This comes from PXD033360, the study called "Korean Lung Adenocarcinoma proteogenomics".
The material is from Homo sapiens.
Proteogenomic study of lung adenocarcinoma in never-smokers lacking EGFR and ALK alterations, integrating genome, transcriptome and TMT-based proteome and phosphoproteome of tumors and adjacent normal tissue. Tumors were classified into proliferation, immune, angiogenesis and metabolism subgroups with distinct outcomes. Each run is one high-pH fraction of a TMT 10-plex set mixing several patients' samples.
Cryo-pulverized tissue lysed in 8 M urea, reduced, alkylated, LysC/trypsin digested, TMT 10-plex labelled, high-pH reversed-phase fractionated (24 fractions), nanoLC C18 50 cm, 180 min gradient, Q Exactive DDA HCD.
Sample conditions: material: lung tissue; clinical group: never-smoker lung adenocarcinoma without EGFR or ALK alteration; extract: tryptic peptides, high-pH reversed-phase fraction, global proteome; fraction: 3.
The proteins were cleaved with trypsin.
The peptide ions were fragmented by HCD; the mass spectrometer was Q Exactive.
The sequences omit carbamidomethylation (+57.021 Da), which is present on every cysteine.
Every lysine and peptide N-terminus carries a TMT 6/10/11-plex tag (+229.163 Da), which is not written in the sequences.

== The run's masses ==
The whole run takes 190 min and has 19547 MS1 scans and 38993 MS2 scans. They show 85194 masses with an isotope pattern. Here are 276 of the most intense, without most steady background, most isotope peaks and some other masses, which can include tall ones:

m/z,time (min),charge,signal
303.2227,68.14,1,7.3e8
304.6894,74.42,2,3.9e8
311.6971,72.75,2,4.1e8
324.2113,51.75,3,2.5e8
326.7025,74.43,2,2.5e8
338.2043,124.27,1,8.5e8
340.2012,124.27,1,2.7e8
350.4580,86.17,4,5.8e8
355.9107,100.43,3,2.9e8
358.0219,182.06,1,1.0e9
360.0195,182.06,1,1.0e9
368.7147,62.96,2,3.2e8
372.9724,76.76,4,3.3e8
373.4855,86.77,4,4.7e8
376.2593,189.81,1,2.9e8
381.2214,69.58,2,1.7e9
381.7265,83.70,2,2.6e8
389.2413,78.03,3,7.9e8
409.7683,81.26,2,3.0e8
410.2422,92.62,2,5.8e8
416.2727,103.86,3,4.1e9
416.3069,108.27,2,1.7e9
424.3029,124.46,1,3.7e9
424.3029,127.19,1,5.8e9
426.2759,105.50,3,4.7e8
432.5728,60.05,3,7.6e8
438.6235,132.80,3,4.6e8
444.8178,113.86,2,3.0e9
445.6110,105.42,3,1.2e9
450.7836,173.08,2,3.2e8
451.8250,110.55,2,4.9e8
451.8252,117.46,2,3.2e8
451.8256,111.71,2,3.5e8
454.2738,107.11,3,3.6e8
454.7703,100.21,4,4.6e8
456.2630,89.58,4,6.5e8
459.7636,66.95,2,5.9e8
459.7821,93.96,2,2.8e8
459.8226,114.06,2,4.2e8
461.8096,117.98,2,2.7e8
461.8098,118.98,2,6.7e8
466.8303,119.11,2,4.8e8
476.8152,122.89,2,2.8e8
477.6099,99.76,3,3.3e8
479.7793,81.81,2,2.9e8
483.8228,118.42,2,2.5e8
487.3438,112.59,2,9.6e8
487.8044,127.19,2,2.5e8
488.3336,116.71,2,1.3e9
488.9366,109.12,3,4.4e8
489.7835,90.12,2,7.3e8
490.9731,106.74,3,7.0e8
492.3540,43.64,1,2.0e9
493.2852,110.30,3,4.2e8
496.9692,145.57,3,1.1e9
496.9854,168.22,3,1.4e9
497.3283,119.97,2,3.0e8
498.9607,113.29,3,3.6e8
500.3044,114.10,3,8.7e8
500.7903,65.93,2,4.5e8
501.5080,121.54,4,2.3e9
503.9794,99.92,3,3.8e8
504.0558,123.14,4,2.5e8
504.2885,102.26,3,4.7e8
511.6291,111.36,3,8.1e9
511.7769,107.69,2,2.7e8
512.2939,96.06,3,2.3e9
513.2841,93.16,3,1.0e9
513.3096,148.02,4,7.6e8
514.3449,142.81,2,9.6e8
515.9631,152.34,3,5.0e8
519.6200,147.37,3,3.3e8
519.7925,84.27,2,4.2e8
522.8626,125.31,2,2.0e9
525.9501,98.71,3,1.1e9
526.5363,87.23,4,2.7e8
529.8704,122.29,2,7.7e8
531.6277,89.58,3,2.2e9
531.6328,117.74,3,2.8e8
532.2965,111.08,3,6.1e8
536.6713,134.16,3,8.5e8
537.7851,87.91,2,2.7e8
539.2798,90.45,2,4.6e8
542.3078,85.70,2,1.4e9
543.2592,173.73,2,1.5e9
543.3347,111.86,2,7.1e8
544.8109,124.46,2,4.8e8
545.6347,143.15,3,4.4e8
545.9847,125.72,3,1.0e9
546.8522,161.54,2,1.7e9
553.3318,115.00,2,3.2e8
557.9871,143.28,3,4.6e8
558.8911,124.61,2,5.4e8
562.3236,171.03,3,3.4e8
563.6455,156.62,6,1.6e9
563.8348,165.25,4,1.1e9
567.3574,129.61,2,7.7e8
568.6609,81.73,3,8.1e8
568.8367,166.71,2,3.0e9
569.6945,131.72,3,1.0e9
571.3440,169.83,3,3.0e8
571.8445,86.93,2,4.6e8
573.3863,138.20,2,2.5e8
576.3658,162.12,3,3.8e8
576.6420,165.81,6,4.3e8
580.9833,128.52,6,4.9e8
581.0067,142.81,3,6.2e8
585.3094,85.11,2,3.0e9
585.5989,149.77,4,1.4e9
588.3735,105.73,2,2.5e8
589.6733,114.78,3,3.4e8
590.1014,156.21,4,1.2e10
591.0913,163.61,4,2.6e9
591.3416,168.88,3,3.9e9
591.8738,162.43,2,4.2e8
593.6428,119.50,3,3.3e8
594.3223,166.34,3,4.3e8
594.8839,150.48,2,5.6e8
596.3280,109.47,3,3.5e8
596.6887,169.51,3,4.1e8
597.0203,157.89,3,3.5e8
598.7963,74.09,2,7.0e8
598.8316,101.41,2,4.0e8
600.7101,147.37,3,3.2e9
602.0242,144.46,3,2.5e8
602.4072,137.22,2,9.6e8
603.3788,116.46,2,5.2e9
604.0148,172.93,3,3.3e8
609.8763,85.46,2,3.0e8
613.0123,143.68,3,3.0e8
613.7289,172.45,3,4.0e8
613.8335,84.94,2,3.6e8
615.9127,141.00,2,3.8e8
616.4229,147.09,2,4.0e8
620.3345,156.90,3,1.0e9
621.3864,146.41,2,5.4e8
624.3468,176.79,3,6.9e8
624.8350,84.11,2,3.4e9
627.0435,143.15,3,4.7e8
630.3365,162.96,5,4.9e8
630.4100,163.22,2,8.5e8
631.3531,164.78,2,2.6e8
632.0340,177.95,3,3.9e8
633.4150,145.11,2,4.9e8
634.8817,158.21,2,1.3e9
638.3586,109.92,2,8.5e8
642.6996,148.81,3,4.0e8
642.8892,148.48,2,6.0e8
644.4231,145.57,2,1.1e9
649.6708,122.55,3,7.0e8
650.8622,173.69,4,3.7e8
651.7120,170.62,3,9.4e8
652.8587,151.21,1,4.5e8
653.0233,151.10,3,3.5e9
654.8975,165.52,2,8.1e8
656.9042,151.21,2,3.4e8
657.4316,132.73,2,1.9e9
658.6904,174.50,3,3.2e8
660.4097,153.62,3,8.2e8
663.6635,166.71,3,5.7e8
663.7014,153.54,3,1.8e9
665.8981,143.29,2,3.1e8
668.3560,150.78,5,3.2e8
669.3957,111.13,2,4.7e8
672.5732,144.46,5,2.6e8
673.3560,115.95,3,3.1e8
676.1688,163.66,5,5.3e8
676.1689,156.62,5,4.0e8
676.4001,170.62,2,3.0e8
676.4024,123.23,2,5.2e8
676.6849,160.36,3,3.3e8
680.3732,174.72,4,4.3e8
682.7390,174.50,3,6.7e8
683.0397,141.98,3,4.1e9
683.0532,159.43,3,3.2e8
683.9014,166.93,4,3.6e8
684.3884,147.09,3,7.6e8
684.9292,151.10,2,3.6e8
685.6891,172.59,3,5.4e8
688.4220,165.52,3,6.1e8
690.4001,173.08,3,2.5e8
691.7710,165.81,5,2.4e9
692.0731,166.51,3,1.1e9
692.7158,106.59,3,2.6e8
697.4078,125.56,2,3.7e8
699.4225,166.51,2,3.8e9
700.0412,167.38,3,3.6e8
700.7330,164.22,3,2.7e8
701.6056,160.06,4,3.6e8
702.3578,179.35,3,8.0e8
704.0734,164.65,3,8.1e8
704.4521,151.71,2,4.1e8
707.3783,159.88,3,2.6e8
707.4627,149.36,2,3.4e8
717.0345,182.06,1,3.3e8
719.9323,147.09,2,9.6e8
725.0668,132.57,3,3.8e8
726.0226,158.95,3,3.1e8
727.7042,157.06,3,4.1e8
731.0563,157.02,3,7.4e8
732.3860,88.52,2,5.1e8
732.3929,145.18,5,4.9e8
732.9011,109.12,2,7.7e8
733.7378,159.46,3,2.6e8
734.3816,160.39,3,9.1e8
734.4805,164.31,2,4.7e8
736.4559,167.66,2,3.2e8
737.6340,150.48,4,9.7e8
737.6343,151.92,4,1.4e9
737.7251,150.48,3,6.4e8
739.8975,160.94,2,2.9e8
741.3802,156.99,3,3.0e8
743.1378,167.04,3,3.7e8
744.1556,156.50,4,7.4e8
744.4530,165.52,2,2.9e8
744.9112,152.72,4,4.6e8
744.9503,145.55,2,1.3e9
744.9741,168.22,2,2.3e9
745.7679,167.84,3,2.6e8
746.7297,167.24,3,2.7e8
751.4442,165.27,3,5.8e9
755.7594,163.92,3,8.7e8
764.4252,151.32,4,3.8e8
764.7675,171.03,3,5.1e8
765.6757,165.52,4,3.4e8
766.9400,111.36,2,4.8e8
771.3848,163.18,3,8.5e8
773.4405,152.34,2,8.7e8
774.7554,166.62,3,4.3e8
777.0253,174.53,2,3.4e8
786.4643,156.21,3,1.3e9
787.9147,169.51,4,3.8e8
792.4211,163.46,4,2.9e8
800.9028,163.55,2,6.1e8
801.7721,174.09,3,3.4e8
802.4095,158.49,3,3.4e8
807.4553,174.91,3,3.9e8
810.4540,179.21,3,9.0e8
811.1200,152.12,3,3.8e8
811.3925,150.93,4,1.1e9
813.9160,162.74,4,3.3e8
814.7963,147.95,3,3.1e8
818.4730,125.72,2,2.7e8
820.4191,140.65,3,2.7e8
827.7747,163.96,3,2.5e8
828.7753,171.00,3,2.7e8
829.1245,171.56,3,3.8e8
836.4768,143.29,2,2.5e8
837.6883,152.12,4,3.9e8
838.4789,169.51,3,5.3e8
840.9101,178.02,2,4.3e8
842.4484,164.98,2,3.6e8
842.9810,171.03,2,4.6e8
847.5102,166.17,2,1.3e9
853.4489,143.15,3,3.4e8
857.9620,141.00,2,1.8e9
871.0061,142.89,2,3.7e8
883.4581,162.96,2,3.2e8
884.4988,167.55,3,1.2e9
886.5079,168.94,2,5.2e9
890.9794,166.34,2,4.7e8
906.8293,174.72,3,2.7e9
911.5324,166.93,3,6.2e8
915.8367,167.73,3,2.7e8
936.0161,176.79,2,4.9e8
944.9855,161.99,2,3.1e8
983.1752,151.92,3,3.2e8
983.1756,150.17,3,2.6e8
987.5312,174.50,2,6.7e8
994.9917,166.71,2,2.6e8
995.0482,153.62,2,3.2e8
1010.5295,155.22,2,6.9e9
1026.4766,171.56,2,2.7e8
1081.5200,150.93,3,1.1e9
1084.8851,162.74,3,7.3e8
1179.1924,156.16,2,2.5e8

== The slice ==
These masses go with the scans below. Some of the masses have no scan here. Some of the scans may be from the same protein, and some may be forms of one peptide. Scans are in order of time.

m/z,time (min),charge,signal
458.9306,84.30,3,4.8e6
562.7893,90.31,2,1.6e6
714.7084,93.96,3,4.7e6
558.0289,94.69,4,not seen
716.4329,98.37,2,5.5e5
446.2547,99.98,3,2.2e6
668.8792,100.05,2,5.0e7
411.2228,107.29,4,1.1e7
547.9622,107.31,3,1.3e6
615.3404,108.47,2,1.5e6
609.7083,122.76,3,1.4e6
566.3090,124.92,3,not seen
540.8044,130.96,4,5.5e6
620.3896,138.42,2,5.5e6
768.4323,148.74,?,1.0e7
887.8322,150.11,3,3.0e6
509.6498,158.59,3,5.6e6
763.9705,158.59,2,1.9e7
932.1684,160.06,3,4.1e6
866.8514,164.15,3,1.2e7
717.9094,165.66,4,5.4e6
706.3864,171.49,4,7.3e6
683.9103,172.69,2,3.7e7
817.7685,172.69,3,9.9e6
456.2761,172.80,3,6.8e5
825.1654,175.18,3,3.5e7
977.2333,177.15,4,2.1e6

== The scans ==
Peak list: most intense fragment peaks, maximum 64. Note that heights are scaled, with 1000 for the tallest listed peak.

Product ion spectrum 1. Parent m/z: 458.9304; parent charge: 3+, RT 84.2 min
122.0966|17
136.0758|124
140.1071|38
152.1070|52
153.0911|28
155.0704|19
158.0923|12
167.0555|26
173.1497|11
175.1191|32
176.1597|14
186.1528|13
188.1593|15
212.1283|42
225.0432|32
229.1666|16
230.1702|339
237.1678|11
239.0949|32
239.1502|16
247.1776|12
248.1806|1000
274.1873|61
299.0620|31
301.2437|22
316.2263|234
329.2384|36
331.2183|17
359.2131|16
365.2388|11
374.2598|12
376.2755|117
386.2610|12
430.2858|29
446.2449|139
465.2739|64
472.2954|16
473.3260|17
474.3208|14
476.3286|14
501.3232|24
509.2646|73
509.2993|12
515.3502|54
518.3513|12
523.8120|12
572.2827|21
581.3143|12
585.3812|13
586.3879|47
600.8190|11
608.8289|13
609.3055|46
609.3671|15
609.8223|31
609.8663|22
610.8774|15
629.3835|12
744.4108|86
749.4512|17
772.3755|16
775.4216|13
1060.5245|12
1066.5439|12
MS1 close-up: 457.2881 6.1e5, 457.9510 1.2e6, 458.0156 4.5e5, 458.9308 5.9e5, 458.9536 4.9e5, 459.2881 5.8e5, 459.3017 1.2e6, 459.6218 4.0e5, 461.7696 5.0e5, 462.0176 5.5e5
Peak annotations:
  376.2755 y1
  465.2739 y5(2+)
  331.2183 b1
  446.2449 b2
  609.3055 b3
  772.3755 b4
  515.3502 y2-NH3
  586.3879 y3-NH3
  749.4512 y4-NH3
  581.3143 a3
  136.0758 imm. Y
  230.1702 intact tag
Candidate sequences:
* TDYYARK [95%]
From: Large ribosomal subunit protein uL18 (RPL5, P46777)

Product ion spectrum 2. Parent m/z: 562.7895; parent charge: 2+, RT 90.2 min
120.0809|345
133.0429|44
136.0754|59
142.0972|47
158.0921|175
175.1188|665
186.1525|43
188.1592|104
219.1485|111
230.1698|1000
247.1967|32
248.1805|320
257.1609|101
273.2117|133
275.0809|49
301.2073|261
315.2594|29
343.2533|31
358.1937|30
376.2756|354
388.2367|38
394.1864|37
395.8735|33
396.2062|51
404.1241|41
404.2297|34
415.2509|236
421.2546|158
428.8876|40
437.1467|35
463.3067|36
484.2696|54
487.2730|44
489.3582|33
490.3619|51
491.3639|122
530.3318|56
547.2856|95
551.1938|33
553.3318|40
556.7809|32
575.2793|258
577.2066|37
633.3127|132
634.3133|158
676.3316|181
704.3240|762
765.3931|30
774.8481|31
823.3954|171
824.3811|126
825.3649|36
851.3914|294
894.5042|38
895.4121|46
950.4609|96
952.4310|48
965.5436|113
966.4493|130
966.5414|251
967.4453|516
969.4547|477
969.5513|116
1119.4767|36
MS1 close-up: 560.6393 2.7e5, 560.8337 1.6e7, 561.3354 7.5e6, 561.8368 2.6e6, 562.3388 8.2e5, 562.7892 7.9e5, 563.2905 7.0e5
Peak annotations:
  175.1188 y1
  421.2546 y3
  301.2073 b1
  415.2509 b2
  575.2793 b3
  704.3240 b4
  851.3914 b5
  950.4609 b6
  158.0921 y1-NH3
  257.1609 y2-NH3
  404.2297 y3-NH3
  273.2117 a1
  547.2856 a3
  676.3316 a4
  823.3954 a5
  275.0809 internal-NC
  404.1241 internal-NCE
  437.1467 internal-CEF
  551.1938 internal-NCEF
  120.0809 imm. F
  133.0429 imm. C(cam)
  230.1698 intact tag
Candidate sequences:
* ANCEFVR [99%]
From: Transcobalamin-2 (TCN2, P20062)

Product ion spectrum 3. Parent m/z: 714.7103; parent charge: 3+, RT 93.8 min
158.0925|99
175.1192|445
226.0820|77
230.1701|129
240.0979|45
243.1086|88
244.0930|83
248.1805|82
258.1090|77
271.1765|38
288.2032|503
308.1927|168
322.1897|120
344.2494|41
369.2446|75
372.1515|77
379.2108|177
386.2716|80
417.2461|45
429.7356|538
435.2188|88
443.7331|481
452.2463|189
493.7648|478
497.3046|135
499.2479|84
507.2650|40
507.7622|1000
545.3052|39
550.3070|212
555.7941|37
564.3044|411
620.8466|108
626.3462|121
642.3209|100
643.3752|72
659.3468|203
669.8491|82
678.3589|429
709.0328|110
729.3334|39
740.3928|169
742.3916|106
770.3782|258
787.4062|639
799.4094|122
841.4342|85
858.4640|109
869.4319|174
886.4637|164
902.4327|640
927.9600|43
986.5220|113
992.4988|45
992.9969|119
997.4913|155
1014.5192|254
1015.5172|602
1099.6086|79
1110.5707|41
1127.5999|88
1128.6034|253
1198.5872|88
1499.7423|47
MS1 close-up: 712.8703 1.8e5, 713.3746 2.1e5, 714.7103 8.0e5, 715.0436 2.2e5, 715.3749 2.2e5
Peak annotations:
  175.1192 y1
  288.2032 y2
  417.2461 y3
  545.3052 y4
  659.3468 y5
  787.4062 y6
  902.4327 y7
  1015.5172 y8
  1128.6034 y9
  1499.7423 y12
  386.2716 b1
  643.3752 b3
  322.1897 b3(2+)
  379.2108 b4(2+)
  886.4637 b5
  443.7331 b5(2+)
  1014.5192 b6
  507.7622 b6(2+)
  1127.5999 b7
  564.3044 b7(2+)
  620.8466 b8(2+)
  678.3589 b9(2+)
  742.3916 b10(2+)
  799.4094 b11(2+)
  927.9600 b13(2+)
  158.0925 y1-NH3
  271.1765 y2-NH3
  642.3209 y5-NH3
  770.3782 y6-NH3
  497.3046 b2-NH3
  626.3462 b3-NH3
  740.3928 b4-NH3
  869.4319 b5-NH3
  435.2188 b5-NH3(2+)
  997.4913 b6-NH3
  499.2479 b6-NH3(2+)
  1110.5707 b7-NH3
  555.7941 b7-NH3(2+)
  669.8491 b9-NH3(2+)
  858.4640 a5
  986.5220 a6
  1099.6086 a7
  709.0328 precursor-NH3(3+)
  226.0820 internal-EN-H2O
  240.0979 internal-QE-H2O
  243.1086 internal-QN
  244.0930 internal-EN
  258.1090 internal-QE
  372.1515 internal-QEN
  230.1701 intact tag
Candidate sequences:
* RQENEQLLDQNQEIR [99%]
From: Keratinocyte-associated protein 3 (KRTCAP3, Q53RY4) (or a close relative)

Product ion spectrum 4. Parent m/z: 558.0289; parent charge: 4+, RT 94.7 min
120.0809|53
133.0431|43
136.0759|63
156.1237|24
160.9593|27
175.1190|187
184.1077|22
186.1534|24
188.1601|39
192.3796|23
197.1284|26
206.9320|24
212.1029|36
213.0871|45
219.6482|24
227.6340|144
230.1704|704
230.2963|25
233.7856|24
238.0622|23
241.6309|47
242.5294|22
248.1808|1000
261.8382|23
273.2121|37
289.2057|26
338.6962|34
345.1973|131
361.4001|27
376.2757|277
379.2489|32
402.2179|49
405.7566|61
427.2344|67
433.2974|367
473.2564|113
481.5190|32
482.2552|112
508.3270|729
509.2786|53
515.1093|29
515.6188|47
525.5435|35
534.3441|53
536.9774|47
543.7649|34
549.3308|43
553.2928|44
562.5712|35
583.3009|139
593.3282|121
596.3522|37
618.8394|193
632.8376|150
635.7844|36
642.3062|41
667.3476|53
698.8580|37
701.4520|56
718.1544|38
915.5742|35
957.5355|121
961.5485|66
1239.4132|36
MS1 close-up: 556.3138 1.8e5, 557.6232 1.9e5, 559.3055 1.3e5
Peak annotations:
  376.2757 y1
  433.2974 y2
  593.3282 y3
  345.1973 b1
  482.2552 b2
  241.6309 b2(2+)
  553.2928 b3
  583.3009 b8(2+)
  632.8376 b9(2+)
  120.0809 imm. F
  133.0431 imm. C(cam)
  230.1704 intact tag
Candidate sequences:
* DHAPDRPFVCPDCGK [99%]
From: DNA-binding protein REPIN1 (REPIN1, Q9BWE0)

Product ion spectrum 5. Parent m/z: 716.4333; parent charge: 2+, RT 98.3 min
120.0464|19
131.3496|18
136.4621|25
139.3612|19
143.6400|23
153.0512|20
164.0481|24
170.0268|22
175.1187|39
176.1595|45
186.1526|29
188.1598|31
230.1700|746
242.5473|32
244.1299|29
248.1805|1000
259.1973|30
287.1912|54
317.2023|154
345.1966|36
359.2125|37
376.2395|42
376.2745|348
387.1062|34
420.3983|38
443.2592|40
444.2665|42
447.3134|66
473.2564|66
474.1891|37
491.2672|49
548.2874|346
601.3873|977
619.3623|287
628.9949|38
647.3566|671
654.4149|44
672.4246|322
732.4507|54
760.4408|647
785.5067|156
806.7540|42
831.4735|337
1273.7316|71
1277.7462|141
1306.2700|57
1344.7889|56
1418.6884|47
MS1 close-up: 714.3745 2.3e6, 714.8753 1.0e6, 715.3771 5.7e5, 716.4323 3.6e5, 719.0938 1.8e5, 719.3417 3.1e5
Peak annotations:
  376.2745 y1
  447.3134 y2
  601.3873 y4
  672.4246 y5
  785.5067 y6
  317.2023 b1
  491.2672 b3
  548.2874 b4
  647.3566 b5
  760.4408 b6
  831.4735 b7
  473.2564 b3-H2O
  376.2395 a2
  619.3623 a5
  732.4507 a6
  244.1299 internal-SGV
  230.1700 intact tag
Candidate sequences:
* SSSGVIAPGAK [99%]
From: Apolipoprotein B-100 (APOB, P04114)

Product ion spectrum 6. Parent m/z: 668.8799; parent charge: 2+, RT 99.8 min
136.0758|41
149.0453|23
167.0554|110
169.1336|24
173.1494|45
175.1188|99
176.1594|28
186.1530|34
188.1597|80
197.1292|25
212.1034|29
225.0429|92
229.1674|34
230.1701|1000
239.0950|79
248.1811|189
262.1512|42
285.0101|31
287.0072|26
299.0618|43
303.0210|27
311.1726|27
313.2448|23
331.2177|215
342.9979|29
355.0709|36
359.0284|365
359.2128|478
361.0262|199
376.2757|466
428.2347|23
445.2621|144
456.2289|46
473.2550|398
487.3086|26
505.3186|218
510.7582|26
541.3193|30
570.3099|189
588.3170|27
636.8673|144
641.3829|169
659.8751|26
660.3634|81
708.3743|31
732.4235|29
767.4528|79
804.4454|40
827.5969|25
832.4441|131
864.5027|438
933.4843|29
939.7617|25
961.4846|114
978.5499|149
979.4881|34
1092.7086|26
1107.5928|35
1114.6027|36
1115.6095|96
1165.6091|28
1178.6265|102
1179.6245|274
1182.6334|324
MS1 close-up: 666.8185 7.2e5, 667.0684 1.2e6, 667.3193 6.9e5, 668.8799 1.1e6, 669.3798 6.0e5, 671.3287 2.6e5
Peak annotations:
  376.2757 y1
  505.3186 y2
  767.4528 y4
  864.5027 y5
  978.5499 y6
  359.2128 b1
  473.2550 b2
  570.3099 b3
  832.4441 b5
  961.4846 b6
  487.3086 y2-H2O
  456.2289 b2-NH3
  331.2177 a1
  445.2621 a2
  804.4454 a5
  933.4843 a6
  659.8751 precursor-H2O(2+)
  660.3634 precursor-NH3(2+)
  169.1336 internal-PV-CO
  197.1292 internal-PV
  212.1034 internal-NP
  311.1726 internal-NPV
  136.0758 imm. Y
  230.1701 intact tag
Candidate sequences:
* ENPVYEK [90%]
From: Large ribosomal subunit protein uL18 (RPL5, P46777)

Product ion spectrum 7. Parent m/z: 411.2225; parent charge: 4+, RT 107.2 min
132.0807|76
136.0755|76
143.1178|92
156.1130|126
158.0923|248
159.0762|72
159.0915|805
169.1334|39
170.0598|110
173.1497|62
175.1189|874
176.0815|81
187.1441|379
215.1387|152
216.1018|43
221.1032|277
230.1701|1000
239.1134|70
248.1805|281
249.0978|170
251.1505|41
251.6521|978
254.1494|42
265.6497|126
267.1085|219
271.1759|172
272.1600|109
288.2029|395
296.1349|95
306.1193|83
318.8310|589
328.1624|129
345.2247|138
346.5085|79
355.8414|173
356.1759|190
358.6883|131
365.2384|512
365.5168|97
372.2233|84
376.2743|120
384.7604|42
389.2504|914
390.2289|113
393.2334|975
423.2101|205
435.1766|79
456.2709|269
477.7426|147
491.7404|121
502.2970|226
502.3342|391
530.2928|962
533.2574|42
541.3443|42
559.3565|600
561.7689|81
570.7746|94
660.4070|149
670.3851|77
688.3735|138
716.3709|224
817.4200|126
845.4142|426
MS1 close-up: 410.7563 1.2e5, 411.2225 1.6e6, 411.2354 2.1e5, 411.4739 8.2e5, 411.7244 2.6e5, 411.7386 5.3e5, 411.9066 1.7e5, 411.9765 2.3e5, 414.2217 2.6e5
Peak annotations:
  175.1189 y1
  288.2029 y2
  389.2504 y3
  502.3342 y4
  559.3565 y5
  660.4070 y6
  393.2334 b1
  530.2928 b2
  265.6497 b2(2+)
  716.3709 b3
  358.6883 b3(2+)
  845.4142 b4
  423.2101 b4(2+)
  491.7404 b5(2+)
  328.1624 b5(3+)
  570.7746 b7(2+)
  158.0923 y1-NH3
  271.1759 y2-NH3
  372.2233 y3-NH3
  541.3443 y5-H2O
  390.2289 y7-H2O(2+)
  533.2574 b6-H2O(2+)
  561.7689 b7-H2O(2+)
  365.2384 a1
  502.2970 a2
  688.3735 a3
  817.4200 a4
  159.0762 internal-TG
  187.1441 internal-LT-CO
  215.1387 internal-LT
  221.1032 internal-HT-H2O
  239.1134 internal-HT
  249.0978 internal-EH-H2O
  254.1494 internal-TGL-H2O
  267.1085 internal-EH
  272.1600 internal-TGL
  296.1349 internal-HTG
  136.0755 imm. Y
  159.0915 imm. W
  230.1701 intact tag
Candidate sequences:
* YHWEHTGLTLR [99%]
From: Apolipoprotein B-100 (APOB, P04114)

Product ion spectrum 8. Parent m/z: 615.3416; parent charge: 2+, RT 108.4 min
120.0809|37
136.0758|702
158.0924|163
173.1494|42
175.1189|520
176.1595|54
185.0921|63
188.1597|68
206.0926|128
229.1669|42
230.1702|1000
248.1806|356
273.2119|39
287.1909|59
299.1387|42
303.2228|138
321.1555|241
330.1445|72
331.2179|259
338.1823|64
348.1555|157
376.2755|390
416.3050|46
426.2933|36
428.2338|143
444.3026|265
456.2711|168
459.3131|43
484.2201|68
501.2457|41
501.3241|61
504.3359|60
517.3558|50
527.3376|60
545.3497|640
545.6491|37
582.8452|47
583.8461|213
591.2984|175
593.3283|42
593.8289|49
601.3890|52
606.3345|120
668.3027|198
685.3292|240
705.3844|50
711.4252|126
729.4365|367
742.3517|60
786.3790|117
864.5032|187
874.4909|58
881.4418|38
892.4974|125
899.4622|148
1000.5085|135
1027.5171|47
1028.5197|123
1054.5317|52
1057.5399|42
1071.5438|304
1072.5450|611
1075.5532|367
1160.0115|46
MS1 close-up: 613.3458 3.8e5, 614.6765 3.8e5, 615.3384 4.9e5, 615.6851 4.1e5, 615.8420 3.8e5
Peak annotations:
  175.1189 y1
  338.1823 y2
  501.2457 y3
  685.3292 y5
  786.3790 y6
  899.4622 y7
  331.2179 b1
  444.3026 b2
  545.3497 b3
  729.4365 b5
  892.4974 b6
  158.0924 y1-NH3
  321.1555 y2-NH3
  484.2201 y3-NH3
  668.3027 y5-NH3
  426.2933 b2-H2O
  527.3376 b3-H2O
  711.4252 b5-H2O
  874.4909 b6-H2O
  303.2228 a1
  416.3050 a2
  517.3558 a3
  864.5032 a6
  606.3345 precursor-H2O(2+)
  185.0921 internal-PS
  330.1445 internal-PSY-H2O
  348.1555 internal-PSY
  136.0758 imm. Y
  230.1702 intact tag
Candidate sequences:
* TLTPSYYR [99%]
From: Ras-related protein Rab-18 (RAB18, Q9NP72)

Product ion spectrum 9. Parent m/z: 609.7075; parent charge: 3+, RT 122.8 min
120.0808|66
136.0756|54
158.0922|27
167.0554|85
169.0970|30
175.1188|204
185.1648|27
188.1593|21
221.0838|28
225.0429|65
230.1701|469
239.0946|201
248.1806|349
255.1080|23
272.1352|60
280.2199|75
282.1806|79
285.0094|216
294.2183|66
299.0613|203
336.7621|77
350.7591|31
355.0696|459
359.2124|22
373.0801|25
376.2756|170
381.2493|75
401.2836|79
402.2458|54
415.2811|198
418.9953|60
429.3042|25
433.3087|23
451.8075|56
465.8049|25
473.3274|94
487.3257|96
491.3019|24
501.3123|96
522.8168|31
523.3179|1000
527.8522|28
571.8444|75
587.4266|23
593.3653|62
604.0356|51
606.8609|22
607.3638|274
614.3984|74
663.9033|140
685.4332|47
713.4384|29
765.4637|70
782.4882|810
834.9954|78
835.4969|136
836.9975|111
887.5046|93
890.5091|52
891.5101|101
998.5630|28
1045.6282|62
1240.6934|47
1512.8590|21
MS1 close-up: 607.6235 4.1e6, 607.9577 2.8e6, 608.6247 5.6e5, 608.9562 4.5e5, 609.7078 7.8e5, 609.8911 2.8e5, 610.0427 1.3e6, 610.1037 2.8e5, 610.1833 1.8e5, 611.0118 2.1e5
Peak annotations:
  175.1188 y1
  402.2458 y3
  501.3123 y4
  614.3984 y5
  685.4332 y6
  782.4882 y7
  998.5630 y9
  1240.6934 y11
  587.4266 b1
  294.2183 b1(2+)
  350.7591 b2(2+)
  415.2811 b3(2+)
  465.8049 b4(2+)
  1045.6282 b5
  523.3179 b5(2+)
  571.8444 b6(2+)
  607.3638 b7(2+)
  663.9033 b8(2+)
  713.4384 b9(2+)
  158.0922 y1-NH3
  272.1352 y2-NH3
  765.4637 y7-NH3
  604.0356 precursor-NH3(3+)
  169.0970 internal-PA
  282.1806 internal-PAI
  381.2493 internal-PAIV
  230.1701 intact tag
Candidate sequences:
* KLETDPAIVINR [99%]
From: Phosphopantothenate--cysteine ligase (PPCS, Q9HAB8)

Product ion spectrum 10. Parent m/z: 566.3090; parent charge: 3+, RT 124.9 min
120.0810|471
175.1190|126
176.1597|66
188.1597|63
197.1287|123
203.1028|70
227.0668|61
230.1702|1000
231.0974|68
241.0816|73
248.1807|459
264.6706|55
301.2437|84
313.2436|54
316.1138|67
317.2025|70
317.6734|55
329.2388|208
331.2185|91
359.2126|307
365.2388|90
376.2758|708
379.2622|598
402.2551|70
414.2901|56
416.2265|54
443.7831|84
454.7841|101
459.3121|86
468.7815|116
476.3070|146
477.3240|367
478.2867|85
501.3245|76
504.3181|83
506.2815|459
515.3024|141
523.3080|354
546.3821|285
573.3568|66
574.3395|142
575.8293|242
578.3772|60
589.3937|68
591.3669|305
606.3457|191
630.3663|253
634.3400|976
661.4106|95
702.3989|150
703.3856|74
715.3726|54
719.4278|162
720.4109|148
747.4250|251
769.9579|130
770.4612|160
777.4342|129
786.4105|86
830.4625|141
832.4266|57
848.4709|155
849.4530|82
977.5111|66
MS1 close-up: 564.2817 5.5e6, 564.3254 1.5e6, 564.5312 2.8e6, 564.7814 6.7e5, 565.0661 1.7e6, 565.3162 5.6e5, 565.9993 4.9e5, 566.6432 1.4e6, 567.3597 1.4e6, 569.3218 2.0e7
Peak annotations:
  376.2758 y1
  477.3240 y2
  591.3669 y3
  720.4109 y4
  849.4530 y5
  359.2126 b1
  506.2815 b2
  634.3400 b3
  747.4250 b4
  848.4709 b5
  977.5111 b6
  459.3121 y2-H2O
  573.3568 y3-H2O
  574.3395 y3-NH3
  702.3989 y4-H2O
  703.3856 y4-NH3
  832.4266 y5-NH3
  416.2265 y5-H2O(2+)
  830.4625 b5-H2O
  331.2185 a1
  478.2867 a2
  606.3457 a3
  719.4278 a4
  203.1028 internal-TE-CO
  231.0974 internal-TE
  120.0810 imm. F
  230.1702 intact tag
Candidate sequences:
* EFQLTEENTK [99%]
From: Poly(A) RNA polymerase, mitochondrial (MTPAP, Q9NVV4)

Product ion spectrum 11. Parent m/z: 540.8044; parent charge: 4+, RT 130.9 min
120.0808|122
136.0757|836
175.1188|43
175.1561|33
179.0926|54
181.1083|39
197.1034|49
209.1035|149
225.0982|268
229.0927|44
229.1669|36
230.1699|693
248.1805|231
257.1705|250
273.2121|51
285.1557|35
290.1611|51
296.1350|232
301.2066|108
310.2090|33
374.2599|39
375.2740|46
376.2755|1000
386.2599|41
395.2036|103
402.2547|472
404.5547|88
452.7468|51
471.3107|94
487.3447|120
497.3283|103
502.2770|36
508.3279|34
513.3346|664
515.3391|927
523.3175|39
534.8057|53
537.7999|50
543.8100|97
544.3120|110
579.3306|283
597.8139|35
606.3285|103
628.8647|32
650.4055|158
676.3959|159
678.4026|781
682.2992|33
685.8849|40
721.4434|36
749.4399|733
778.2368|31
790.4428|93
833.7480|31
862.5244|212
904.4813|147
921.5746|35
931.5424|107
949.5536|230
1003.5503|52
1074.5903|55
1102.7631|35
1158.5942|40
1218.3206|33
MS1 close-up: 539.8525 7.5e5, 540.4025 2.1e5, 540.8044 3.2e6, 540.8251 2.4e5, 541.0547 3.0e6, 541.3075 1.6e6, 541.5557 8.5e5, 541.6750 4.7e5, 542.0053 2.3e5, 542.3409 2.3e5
Peak annotations:
  376.2755 y1
  513.3346 y2
  257.1705 y2(2+)
  676.3959 y3
  790.4428 y4
  904.4813 y5
  452.7468 y5(2+)
  1003.5503 y6
  502.2770 y6(2+)
  1074.5903 y7
  537.7999 y7(2+)
  606.3285 y8(2+)
  404.5547 y8(3+)
  301.2066 b1
  402.2547 b2
  515.3391 b3
  678.4026 b4
  749.4399 b5
  862.5244 b6
  949.5536 b7
  543.8100 b8(2+)
  579.3306 b9(2+)
  628.8647 b10(2+)
  685.8849 b11(2+)
  597.8139 y8-NH3(2+)
  497.3283 b3-H2O
  931.5424 b7-H2O
  534.8057 b8-H2O(2+)
  273.2121 a1
  374.2599 a2
  487.3447 a3
  650.4055 a4
  721.4434 a5
  181.1083 internal-HA-CO
  197.1034 internal-SH-CO
  209.1035 internal-HA
  225.0982 internal-SH
  229.0927 internal-NN
  285.1557 internal-AVN
  296.1350 internal-SHA
  395.2036 internal-SHAV
  136.0757 imm. Y
  230.1699 intact tag
  544.3120 b8(2+) M+1
Candidate sequences:
* ATLYALSHAVNNYHK [99%]
From: Apolipoprotein B-100 (APOB, P04114)

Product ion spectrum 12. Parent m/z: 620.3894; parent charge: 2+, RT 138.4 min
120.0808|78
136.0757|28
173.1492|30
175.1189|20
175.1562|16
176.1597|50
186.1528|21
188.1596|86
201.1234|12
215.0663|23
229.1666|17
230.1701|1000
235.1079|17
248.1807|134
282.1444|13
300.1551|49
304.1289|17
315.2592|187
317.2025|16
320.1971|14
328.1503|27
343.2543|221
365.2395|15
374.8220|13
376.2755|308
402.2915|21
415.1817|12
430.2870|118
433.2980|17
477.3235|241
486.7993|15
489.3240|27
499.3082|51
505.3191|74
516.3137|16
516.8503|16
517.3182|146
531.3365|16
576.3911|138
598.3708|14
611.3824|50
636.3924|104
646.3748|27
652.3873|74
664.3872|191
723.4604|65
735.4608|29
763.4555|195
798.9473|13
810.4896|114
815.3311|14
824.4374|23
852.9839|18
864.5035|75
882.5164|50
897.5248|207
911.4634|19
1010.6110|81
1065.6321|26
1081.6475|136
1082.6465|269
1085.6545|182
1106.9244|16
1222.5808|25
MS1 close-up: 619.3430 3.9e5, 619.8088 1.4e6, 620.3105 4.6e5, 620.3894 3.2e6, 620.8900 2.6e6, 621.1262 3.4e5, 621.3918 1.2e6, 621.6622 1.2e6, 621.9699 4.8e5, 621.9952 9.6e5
Peak annotations:
  376.2755 y1
  477.3235 y2
  576.3911 y3
  723.4604 y4
  810.4896 y5
  897.5248 y6
  343.2543 b1
  430.2870 b2
  517.3182 b3
  664.3872 b4
  763.4555 b5
  864.5035 b6
  499.3082 b3-H2O
  646.3748 b4-H2O
  315.2592 a1
  402.2915 a2
  489.3240 a3
  636.3924 a4
  735.4608 a5
  611.3824 precursor-H2O(2+)
  201.1234 internal-VT
  235.1079 internal-SF
  120.0808 imm. F
  230.1701 intact tag
Candidate sequences:
* LSSFVTK [99%]
From: Multifunctional protein CAD (CAD, P27708) (or a close relative)

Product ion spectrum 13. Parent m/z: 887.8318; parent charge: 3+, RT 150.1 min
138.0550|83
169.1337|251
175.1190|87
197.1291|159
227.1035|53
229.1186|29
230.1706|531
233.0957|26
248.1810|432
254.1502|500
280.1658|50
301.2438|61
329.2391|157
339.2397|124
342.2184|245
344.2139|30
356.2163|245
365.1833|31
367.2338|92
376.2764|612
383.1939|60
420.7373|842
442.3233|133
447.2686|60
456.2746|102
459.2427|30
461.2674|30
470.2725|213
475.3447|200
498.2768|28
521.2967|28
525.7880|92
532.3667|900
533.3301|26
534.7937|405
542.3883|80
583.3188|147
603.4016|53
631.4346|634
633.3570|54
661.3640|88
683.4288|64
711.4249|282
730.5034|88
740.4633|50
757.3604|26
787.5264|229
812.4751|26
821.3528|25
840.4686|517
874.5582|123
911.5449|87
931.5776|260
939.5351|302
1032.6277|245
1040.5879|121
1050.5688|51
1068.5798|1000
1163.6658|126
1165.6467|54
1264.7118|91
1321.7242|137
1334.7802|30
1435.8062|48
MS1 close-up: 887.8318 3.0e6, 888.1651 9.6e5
Peak annotations:
  376.2764 y1
  475.3447 y2
  532.3667 y3
  631.4346 y4
  730.5034 y5
  787.5264 y6
  874.5582 y7
  931.5776 y8
  1032.6277 y9
  1163.6658 y10
  329.2391 b1
  442.3233 b2
  711.4249 b5-CH4SO
  840.4686 b6-CH4SO
  939.5351 b7-CH4SO
  1068.5798 b8-CH4SO
  1321.7242 b11-CH4SO
  301.2438 a1
  254.1502 internal-PVG
  367.2338 internal-PVGL
  383.1939 internal-EPVG
  498.2768 internal-PVGLM
  230.1706 intact tag
Candidate sequences:
* VIM(+15.99)GEEVEPVGLMTGSGVVGVK [85%]
From: Multifunctional protein CAD (CAD, P27708)

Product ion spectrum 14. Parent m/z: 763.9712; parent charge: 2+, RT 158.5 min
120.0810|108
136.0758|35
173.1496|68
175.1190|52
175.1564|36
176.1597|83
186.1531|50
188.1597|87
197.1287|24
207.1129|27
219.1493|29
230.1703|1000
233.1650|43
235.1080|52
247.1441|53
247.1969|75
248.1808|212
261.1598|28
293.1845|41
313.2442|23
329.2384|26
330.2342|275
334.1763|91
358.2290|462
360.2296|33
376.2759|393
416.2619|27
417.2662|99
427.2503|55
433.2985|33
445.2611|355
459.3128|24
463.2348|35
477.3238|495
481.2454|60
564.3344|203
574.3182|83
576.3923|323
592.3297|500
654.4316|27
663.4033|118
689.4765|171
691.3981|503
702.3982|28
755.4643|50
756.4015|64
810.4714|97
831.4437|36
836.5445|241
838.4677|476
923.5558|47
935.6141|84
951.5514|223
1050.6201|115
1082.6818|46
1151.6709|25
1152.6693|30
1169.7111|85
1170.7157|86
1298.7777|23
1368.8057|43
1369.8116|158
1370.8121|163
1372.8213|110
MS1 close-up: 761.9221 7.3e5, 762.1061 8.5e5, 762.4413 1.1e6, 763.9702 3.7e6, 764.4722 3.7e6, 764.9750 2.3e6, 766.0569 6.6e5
Peak annotations:
  376.2759 y1
  477.3238 y2
  576.3923 y3
  689.4765 y4
  836.5445 y5
  935.6141 y6
  1082.6818 y7
  1169.7111 y8
  358.2290 b1
  445.2611 b2
  592.3297 b3
  691.3981 b4
  838.4677 b5
  951.5514 b6
  1050.6201 b7
  1151.6709 b8
  459.3128 y2-H2O
  427.2503 b2-H2O
  574.3182 b3-H2O
  330.2342 a1
  417.2662 a2
  564.3344 a3
  663.4033 a4
  810.4714 a5
  923.5558 a6
  755.4643 precursor-NH3(2+)
  207.1129 internal-SF-CO
  219.1493 internal-FV-CO
  233.1650 internal-FI-CO
  235.1080 internal-SF
  247.1441 internal-FV
  261.1598 internal-FI
  334.1763 internal-SFV
  360.2296 internal-VFI
  481.2454 internal-SFVF
  120.0810 imm. F
  230.1703 intact tag
  1152.6693 b8 M+1
  1170.7157 y8 M+1
Candidate sequences:
* QSFVFIVTK [99%]
From: Phosphopantothenate--cysteine ligase (PPCS, Q9HAB8)

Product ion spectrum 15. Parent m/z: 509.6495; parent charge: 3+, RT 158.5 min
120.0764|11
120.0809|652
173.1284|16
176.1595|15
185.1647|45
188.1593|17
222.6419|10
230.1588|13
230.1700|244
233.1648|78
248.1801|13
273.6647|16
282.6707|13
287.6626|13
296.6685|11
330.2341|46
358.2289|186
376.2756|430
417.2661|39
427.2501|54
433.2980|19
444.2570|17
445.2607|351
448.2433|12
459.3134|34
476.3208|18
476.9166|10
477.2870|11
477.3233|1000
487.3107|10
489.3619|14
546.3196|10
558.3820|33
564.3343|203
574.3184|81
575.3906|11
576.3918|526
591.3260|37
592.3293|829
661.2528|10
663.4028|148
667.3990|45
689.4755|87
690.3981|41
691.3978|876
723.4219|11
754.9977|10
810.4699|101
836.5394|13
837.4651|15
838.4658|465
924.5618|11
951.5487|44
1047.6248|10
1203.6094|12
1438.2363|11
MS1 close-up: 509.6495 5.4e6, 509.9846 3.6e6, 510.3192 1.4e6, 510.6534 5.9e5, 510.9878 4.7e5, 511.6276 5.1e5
Same neutral mass as scan 14, at another charge and at about the same time. Recurring here: that scan's b4, b5, b6, y1, y2, y3, y4 and y5.
Peak annotations:
  376.2756 y1
  477.3233 y2
  576.3918 y3
  689.4755 y4
  836.5394 y5
  358.2289 b1
  445.2607 b2
  592.3293 b3
  691.3978 b4
  838.4658 b5
  951.5487 b6
  459.3134 y2-H2O
  230.1588 y2-H2O(2+)
  558.3820 y3-H2O
  427.2501 b2-H2O
  574.3184 b3-H2O
  330.2341 a1
  417.2661 a2
  564.3343 a3
  663.4028 a4
  810.4699 a5
  120.0809 imm. F
  230.1700 intact tag
Candidate sequences:
* QSFVFIVTK [99%]
From: Phosphopantothenate--cysteine ligase (PPCS, Q9HAB8)

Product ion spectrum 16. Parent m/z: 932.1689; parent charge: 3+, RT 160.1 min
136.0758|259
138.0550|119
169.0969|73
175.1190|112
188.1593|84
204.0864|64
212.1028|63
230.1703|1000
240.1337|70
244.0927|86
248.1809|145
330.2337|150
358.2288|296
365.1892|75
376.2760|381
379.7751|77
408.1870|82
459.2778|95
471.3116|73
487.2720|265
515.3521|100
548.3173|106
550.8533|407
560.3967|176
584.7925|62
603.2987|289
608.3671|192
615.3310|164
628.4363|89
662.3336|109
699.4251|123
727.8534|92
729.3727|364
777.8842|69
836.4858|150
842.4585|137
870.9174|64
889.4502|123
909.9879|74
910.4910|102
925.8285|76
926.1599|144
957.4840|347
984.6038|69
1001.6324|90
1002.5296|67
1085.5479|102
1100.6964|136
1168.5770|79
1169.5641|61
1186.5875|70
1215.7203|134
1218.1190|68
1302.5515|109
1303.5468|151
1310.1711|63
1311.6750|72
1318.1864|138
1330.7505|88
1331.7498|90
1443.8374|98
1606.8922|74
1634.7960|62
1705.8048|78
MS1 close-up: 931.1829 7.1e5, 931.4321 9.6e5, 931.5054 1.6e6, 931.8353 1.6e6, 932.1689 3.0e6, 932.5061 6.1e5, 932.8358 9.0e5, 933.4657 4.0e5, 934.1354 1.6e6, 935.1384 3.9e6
Peak annotations:
  376.2760 y1
  379.7751 y4(2+)
  1001.6324 y6
  1100.6964 y7
  550.8533 y7(2+)
  1215.7203 y8
  608.3671 y8(2+)
  1330.7505 y9
  1443.8374 y10
  1606.8922 y11
  358.2288 b1
  487.2720 b2
  615.3310 b3
  729.3727 b4
  842.4585 b5
  957.4840 b6
  1085.5479 b7
  1186.5875 b8
  515.3521 y2-NH3
  628.4363 y3-NH3
  984.6038 y6-NH3
  909.9879 y13-NH3(2+)
  1168.5770 b8-H2O
  1169.5641 b8-NH3
  330.2337 a1
  459.2778 a2
  925.8285 precursor-NH3(3+)
  244.0927 internal-DQ
  136.0758 imm. Y
  230.1703 intact tag
  910.4910 y13-NH3(2+) M+1
  926.1599 precursor-NH3(3+) M+1
  1331.7498 y9 M+1
Candidate sequences:
* QEQNLDQTYLDDVNEIIRK as its M+2 isotope [99%]
From: Nuclear factor of activated T-cells, cytoplasmic 2 (NFATC2, Q13469)

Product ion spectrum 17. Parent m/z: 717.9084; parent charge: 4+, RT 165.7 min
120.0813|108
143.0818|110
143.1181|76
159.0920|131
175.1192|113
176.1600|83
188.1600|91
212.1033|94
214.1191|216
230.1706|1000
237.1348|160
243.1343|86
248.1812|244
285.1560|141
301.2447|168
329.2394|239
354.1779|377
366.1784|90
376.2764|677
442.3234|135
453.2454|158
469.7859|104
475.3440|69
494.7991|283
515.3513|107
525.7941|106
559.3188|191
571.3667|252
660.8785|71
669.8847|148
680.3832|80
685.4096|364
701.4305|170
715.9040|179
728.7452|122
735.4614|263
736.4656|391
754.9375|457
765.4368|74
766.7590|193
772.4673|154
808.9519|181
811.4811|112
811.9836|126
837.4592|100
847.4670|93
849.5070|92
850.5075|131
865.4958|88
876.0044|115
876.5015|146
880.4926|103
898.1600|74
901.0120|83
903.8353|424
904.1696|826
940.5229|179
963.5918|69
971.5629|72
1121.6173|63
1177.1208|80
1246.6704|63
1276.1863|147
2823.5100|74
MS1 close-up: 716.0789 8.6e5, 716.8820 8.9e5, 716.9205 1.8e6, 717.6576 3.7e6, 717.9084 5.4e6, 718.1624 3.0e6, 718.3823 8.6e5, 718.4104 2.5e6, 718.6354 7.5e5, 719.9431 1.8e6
Peak annotations:
  376.2764 y1
  494.7991 y6(2+)
  559.3188 y7(2+)
  1246.6704 y8
  680.3832 y9(2+)
  715.9040 y10(2+)
  765.4368 y11(2+)
  808.9519 y12(2+)
  865.4958 y13(2+)
  901.0120 y14(2+)
  329.2394 b1
  442.3234 b2
  571.3667 b3
  685.4096 b4
  469.7859 b6(2+)
  669.8847 b10(2+)
  754.9375 b12(2+)
  811.4811 b13(2+)
  876.0044 b14(2+)
  940.5229 b15(2+)
  515.3513 y2-NH3
  701.4305 y3-NH3
  772.4673 y4-NH3
  971.5629 y6-NH3
  525.7941 b7-NH3(2+)
  1121.6173 b8-NH3
  660.8785 b10-H2O(2+)
  301.2447 a1
  212.1033 internal-NP
  243.1343 internal-IE
  159.0920 imm. W
  230.1706 intact tag
  811.9836 b13(2+) M+1
  876.5015 b14(2+) M+1
Candidate sequences:
* VIENPREALSVALEEAQAWRK as its M+1 isotope [99%]
From: Growth factor receptor-bound protein 7 (GRB7, Q14451)

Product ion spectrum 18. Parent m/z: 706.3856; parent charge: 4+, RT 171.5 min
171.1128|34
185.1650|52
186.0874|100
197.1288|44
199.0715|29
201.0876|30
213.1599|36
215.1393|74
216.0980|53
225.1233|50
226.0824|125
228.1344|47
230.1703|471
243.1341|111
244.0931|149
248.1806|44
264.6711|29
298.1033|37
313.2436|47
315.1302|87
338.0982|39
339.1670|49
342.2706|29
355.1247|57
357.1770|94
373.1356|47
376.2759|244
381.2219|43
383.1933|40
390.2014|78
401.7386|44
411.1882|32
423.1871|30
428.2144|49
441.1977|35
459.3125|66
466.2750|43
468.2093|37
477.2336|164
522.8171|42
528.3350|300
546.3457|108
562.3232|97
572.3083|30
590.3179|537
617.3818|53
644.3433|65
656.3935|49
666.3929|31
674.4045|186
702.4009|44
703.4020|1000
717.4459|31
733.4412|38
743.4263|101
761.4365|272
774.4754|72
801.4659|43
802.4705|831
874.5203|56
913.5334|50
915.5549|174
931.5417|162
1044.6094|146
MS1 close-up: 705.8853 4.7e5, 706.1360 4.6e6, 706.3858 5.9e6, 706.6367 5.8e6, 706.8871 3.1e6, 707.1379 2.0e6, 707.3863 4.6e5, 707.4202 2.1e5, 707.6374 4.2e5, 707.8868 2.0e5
Peak annotations:
  376.2759 y1
  390.2014 b1
  477.2336 b2
  590.3179 b3
  703.4020 b4
  802.4705 b5
  915.5549 b6
  459.3125 y2-CH4SO
  546.3457 y3-CH4SO
  617.3818 y4-CH4SO
  674.4045 y5-CH4SO
  761.4365 y6-CH4SO
  874.5203 y7-CH4SO
  931.5417 y8-CH4SO
  572.3083 b3-H2O
  562.3232 a3
  774.4754 a5
  171.1128 internal-LG
  185.1650 internal-LV-CO
  186.0874 internal-NA
  201.0876 internal-AE
  213.1599 internal-LV
  215.1393 internal-LE-CO
  216.0980 internal-SGA
  225.1233 internal-LE-H2O
  226.0824 internal-EN-H2O
  228.1344 internal-LN
  243.1341 internal-LE
  244.0931 internal-EN
  315.1302 internal-NAE
  339.1670 internal-LEN-H2O
  355.1247 internal-ENE-H2O
  357.1770 internal-LEN
  373.1356 internal-ENE
  428.2144 internal-ELNA
  230.1703 intact tag
Candidate sequences:
* CSLLVLENELNAELGLSGASM(+15.99)K [90%]
From: Apolipoprotein B-100 (APOB, P04114)

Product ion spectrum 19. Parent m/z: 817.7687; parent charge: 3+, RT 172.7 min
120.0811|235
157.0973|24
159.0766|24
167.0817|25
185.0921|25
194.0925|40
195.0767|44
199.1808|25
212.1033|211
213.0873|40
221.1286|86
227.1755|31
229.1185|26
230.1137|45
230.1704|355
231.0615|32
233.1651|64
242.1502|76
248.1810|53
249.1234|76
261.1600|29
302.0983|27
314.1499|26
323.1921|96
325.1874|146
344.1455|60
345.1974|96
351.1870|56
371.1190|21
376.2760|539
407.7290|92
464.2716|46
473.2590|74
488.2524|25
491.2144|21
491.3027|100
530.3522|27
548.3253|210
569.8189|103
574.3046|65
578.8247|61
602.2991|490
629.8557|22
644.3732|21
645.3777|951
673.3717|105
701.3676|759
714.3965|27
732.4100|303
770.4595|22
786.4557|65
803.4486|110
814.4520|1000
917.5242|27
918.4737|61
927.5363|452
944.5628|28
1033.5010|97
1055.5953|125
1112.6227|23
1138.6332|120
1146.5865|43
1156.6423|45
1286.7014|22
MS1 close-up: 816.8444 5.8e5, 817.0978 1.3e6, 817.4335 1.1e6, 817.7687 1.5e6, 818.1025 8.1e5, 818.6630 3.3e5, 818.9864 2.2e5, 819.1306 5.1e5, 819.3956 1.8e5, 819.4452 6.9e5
Peak annotations:
  376.2760 y1
  491.3027 y2
  548.3253 y3
  645.3777 y4
  323.1921 y4(2+)
  732.4100 y5
  803.4486 y6
  918.4737 y7
  1033.5010 y8
  1146.5865 y9
  345.1974 b1
  473.2590 b2
  602.2991 b3
  701.3676 b4
  814.4520 b5
  927.5363 b6
  1055.5953 b7
  1156.6423 b8
  714.3965 y5-H2O
  1138.6332 b8-H2O
  574.3046 a3
  673.3717 a4
  786.4557 a5
  157.0973 internal-SP-CO
  159.0766 internal-AS
  167.0817 internal-SP-H2O
  185.0921 internal-SP
  199.1808 internal-LL-CO
  212.1033 internal-QT-H2O
  221.1286 internal-TF-CO
  227.1755 internal-LL
  229.1185 internal-EV
  230.1137 internal-QT
  231.0615 internal-DD
  233.1651 internal-FL-CO
  242.1502 internal-LQ
  249.1234 internal-TF
  261.1600 internal-FL
  302.0983 internal-DDA
  344.1455 internal-LDD
  491.2144 internal-FLDD
  120.0811 imm. F
  230.1704 intact tag
Candidate sequences:
* DQEVLLQTFLDDASPGDK as its M+2 isotope [99%]
From: Apolipoprotein B-100 (APOB, P04114)

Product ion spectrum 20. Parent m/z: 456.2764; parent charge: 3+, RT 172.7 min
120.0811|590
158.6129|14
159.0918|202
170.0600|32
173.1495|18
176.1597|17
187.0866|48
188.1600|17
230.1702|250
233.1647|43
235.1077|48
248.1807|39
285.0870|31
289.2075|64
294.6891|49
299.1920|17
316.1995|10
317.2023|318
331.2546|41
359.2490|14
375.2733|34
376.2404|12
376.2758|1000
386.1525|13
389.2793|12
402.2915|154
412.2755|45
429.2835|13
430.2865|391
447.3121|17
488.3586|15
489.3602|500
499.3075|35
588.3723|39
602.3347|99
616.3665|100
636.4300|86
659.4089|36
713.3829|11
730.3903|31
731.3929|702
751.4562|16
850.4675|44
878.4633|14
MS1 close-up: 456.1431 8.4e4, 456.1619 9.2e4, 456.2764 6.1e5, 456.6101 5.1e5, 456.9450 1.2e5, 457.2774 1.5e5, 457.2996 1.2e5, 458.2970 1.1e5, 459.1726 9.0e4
Peak annotations:
  376.2758 y1
  489.3602 y2
  636.4300 y3
  751.4562 y4
  317.2023 b1
  430.2865 b2
  616.3665 b3
  731.3929 b4
  878.4633 b5
  359.2490 y1-NH3
  412.2755 b2-H2O
  713.3829 b4-H2O
  289.2075 a1
  402.2915 a2
  588.3723 a3
  850.4675 a5
  120.0811 imm. F
  159.0918 imm. W
  230.1702 intact tag
Candidate sequences:
* SLWDFLK [99%]
From: Apolipoprotein B-100 (APOB, P04114)

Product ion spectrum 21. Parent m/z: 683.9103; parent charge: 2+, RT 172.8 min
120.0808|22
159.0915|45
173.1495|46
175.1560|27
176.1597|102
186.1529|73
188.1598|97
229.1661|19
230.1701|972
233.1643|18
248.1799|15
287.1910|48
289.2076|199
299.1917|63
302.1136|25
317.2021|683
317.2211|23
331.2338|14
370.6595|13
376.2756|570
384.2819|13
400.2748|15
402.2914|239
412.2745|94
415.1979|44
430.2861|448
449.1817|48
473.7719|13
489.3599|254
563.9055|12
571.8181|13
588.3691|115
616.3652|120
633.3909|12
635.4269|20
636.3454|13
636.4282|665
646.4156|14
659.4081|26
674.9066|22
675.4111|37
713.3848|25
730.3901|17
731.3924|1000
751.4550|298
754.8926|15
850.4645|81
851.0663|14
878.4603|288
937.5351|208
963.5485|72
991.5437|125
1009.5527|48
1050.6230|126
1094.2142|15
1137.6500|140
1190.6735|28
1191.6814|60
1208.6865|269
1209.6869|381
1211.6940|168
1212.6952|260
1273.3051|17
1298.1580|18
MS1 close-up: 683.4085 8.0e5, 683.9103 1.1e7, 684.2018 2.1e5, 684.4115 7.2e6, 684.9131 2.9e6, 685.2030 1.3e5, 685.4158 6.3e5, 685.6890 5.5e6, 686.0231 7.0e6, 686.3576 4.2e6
The same neutral mass as scan 20, in a different charge state and at about the same time. Recurring here: scan 20's b2, b3, b4, b5, y1, y2, y3 and y4.
Peak annotations:
  376.2756 y1
  489.3599 y2
  636.4282 y3
  751.4550 y4
  937.5351 y5
  1050.6230 y6
  317.2021 b1
  430.2861 b2
  616.3652 b3
  731.3924 b4
  878.4603 b5
  991.5437 b6
  412.2745 b2-H2O
  713.3848 b4-H2O
  289.2076 a1
  402.2914 a2
  588.3691 a3
  850.4645 a5
  963.5485 a6
  674.9066 precursor-H2O(2+)
  302.1136 internal-WD
  415.1979 internal-LWD
  449.1817 internal-WDF
  120.0808 imm. F
  159.0915 imm. W
  230.1701 intact tag
  675.4111 precursor-H2O(2+) M+1
Candidate sequences:
* SLWDFLK [99%]
From: Apolipoprotein B-100 (APOB, P04114)

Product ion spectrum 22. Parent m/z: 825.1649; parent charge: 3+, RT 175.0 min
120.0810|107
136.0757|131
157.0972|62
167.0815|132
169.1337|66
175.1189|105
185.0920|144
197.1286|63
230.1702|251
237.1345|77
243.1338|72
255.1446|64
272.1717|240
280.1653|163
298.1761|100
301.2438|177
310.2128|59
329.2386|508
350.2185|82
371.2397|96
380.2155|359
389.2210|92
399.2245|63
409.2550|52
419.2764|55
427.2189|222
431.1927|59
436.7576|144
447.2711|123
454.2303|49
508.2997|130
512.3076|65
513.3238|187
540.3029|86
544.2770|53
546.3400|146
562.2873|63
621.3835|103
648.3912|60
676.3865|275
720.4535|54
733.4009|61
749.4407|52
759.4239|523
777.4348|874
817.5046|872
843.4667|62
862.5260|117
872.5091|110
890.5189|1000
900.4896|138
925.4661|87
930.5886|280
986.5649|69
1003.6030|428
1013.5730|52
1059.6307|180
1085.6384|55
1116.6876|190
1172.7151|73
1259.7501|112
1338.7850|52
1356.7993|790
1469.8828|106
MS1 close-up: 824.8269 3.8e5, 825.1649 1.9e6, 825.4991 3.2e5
Peak annotations:
  175.1189 y1
  272.1717 y2
  371.2397 y3
  508.2997 y4
  621.3835 y5
  720.4535 y6
  817.5046 y7
  409.2550 y7(2+)
  930.5886 y8
  1059.6307 y9
  1172.7151 y10
  1259.7501 y11
  1356.7993 y12
  1469.8828 y13
  329.2386 b1
  513.3238 b3
  676.3865 b4
  777.4348 b5
  890.5189 b6
  1003.6030 b7
  1116.6876 b8
  255.1446 y2-NH3
  1338.7850 y12-H2O
  759.4239 b5-H2O
  872.5091 b6-H2O
  301.2438 a1
  648.3912 a4
  749.4407 a5
  862.5260 a6
  157.0972 internal-PS-CO
  167.0815 internal-PS-H2O
  169.1337 internal-PV-CO
  185.0920 internal-PS
  197.1286 internal-PV
  237.1345 internal-HV
  243.1338 internal-LE
  280.1653 internal-LPS-H2O
  298.1761 internal-LPS
  310.2128 internal-LPV
  350.2185 internal-VLH
  427.2189 internal-PSLE
  447.2711 internal-PVLH
  540.3029 internal-PSLEL
  546.3400 internal-PVLHV
  562.2873 internal-PSYTL
  136.0757 imm. Y
  230.1702 intact tag
Candidate sequences:
* VPSYTLILPSLELPVLHVPR as its M+1 isotope [99%]
From: Apolipoprotein B-100 (APOB, P04114)

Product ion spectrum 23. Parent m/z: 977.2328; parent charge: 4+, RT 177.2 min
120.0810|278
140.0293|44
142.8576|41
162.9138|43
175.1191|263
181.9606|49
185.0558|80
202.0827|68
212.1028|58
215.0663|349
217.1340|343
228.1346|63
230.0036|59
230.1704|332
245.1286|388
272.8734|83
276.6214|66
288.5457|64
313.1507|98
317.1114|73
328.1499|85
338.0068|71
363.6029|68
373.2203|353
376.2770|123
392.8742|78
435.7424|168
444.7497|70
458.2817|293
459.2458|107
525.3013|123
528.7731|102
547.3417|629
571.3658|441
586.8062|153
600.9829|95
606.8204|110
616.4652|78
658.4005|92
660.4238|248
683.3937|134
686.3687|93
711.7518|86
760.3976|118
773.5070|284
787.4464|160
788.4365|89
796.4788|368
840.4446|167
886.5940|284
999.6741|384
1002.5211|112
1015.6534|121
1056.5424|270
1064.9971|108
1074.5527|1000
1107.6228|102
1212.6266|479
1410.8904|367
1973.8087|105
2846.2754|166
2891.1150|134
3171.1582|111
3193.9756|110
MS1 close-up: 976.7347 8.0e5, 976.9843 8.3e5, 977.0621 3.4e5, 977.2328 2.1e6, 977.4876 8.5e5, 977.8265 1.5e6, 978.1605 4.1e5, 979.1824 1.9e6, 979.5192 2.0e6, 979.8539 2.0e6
Peak annotations:
  175.1191 y1
  459.2458 y3
  686.3687 y5
  458.2817 b2
  571.3658 b3
  658.4005 b4
  787.4464 b5
  1074.5527 b8
  840.4446 y7-CH4SO
  1212.6266 y10-CH4SO
  1056.5424 b8-H2O
  317.1114 internal-NSD
  120.0810 imm. F
  230.1704 intact tag
Candidate sequences:
* DLLSETADPFFVLNSDVICDFPFQAM(+15.99)VQFHR as its M+2 isotope [80%]
From: Mannose-1-phosphate guanylyltransferase catalytic subunit beta (GMPPB, Q9Y5P6), if the peptide is right

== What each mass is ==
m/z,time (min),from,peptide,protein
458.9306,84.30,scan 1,TDYYARK,RPL5
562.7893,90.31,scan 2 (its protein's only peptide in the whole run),ANCEFVR,TCN2 (rests on one peptide)
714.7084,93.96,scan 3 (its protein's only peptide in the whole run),RQENEQLLDQNQEIR,KRTCAP3 (or a close relative) (rests on one peptide)
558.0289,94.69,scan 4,DHAPDRPFVCPDCGK,REPIN1
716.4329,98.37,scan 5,SSSGVIAPGAK,APOB
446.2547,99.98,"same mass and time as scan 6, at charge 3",ENPVYEK,RPL5
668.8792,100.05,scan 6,ENPVYEK,RPL5
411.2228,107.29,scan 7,YHWEHTGLTLR,APOB
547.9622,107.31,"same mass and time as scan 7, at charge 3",YHWEHTGLTLR,APOB
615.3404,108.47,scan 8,TLTPSYYR,RAB18
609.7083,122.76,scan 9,KLETDPAIVINR,PPCS
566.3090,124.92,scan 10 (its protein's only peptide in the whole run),EFQLTEENTK,MTPAP (rests on one peptide)
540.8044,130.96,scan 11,ATLYALSHAVNNYHK,APOB
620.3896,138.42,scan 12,LSSFVTK,CAD (or a close relative)
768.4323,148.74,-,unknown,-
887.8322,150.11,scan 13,VIM(+15.99)GEEVEPVGLMTGSGVVGVK,CAD
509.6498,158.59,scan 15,QSFVFIVTK,PPCS
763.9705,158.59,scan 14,QSFVFIVTK,PPCS
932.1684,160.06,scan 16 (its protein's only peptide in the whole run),QEQNLDQTYLDDVNEIIRK as its M+2 isotope,NFATC2 (rests on one peptide)
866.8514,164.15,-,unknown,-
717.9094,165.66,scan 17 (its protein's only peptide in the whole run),VIENPREALSVALEEAQAWRK as its M+1 isotope,GRB7 (rests on one peptide)
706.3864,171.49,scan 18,CSLLVLENELNAELGLSGASM(+15.99)K,APOB
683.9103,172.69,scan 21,SLWDFLK,APOB
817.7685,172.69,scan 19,DQEVLLQTFLDDASPGDK as its M+2 isotope,APOB
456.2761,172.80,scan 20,SLWDFLK,APOB
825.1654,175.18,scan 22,VPSYTLILPSLELPVLHVPR as its M+1 isotope,APOB
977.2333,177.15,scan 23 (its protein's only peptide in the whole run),DLLSETADPFFVLNSDVICDFPFQAM(+15.99)VQFHR as its M+2 isotope (uncertain),"GMPPB, if the peptide is right (rests on one peptide)"

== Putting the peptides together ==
- Scans 1 and 6: 2 peptides of Large ribosomal subunit protein uL18 (RPL5, P46777). These scans cover residues 28-34 and 249-255 of its 297 residues.
- Scans 5, 7, 11, 18, 19, 20, 21 and 22: 7 peptides of Apolipoprotein B-100 (APOB, P04114). These scans cover residues 440-454, 540-557, 849-859, 1662-1683, 3292-3311, 3683-3689 and 4088-4098 of its 4563 residues.
- Scans 9, 14 and 15: 2 peptides of Phosphopantothenate--cysteine ligase (PPCS, Q9HAB8). These scans cover residues 231-242 and 264-272 of its 311 residues.
- Scans 12 and 13: 2 peptides of Multifunctional protein CAD (CAD, P27708). These scans cover residues 1241-1262 and 1405-1411 of its 2225 residues. 1 of the peptides could also come from a close relative.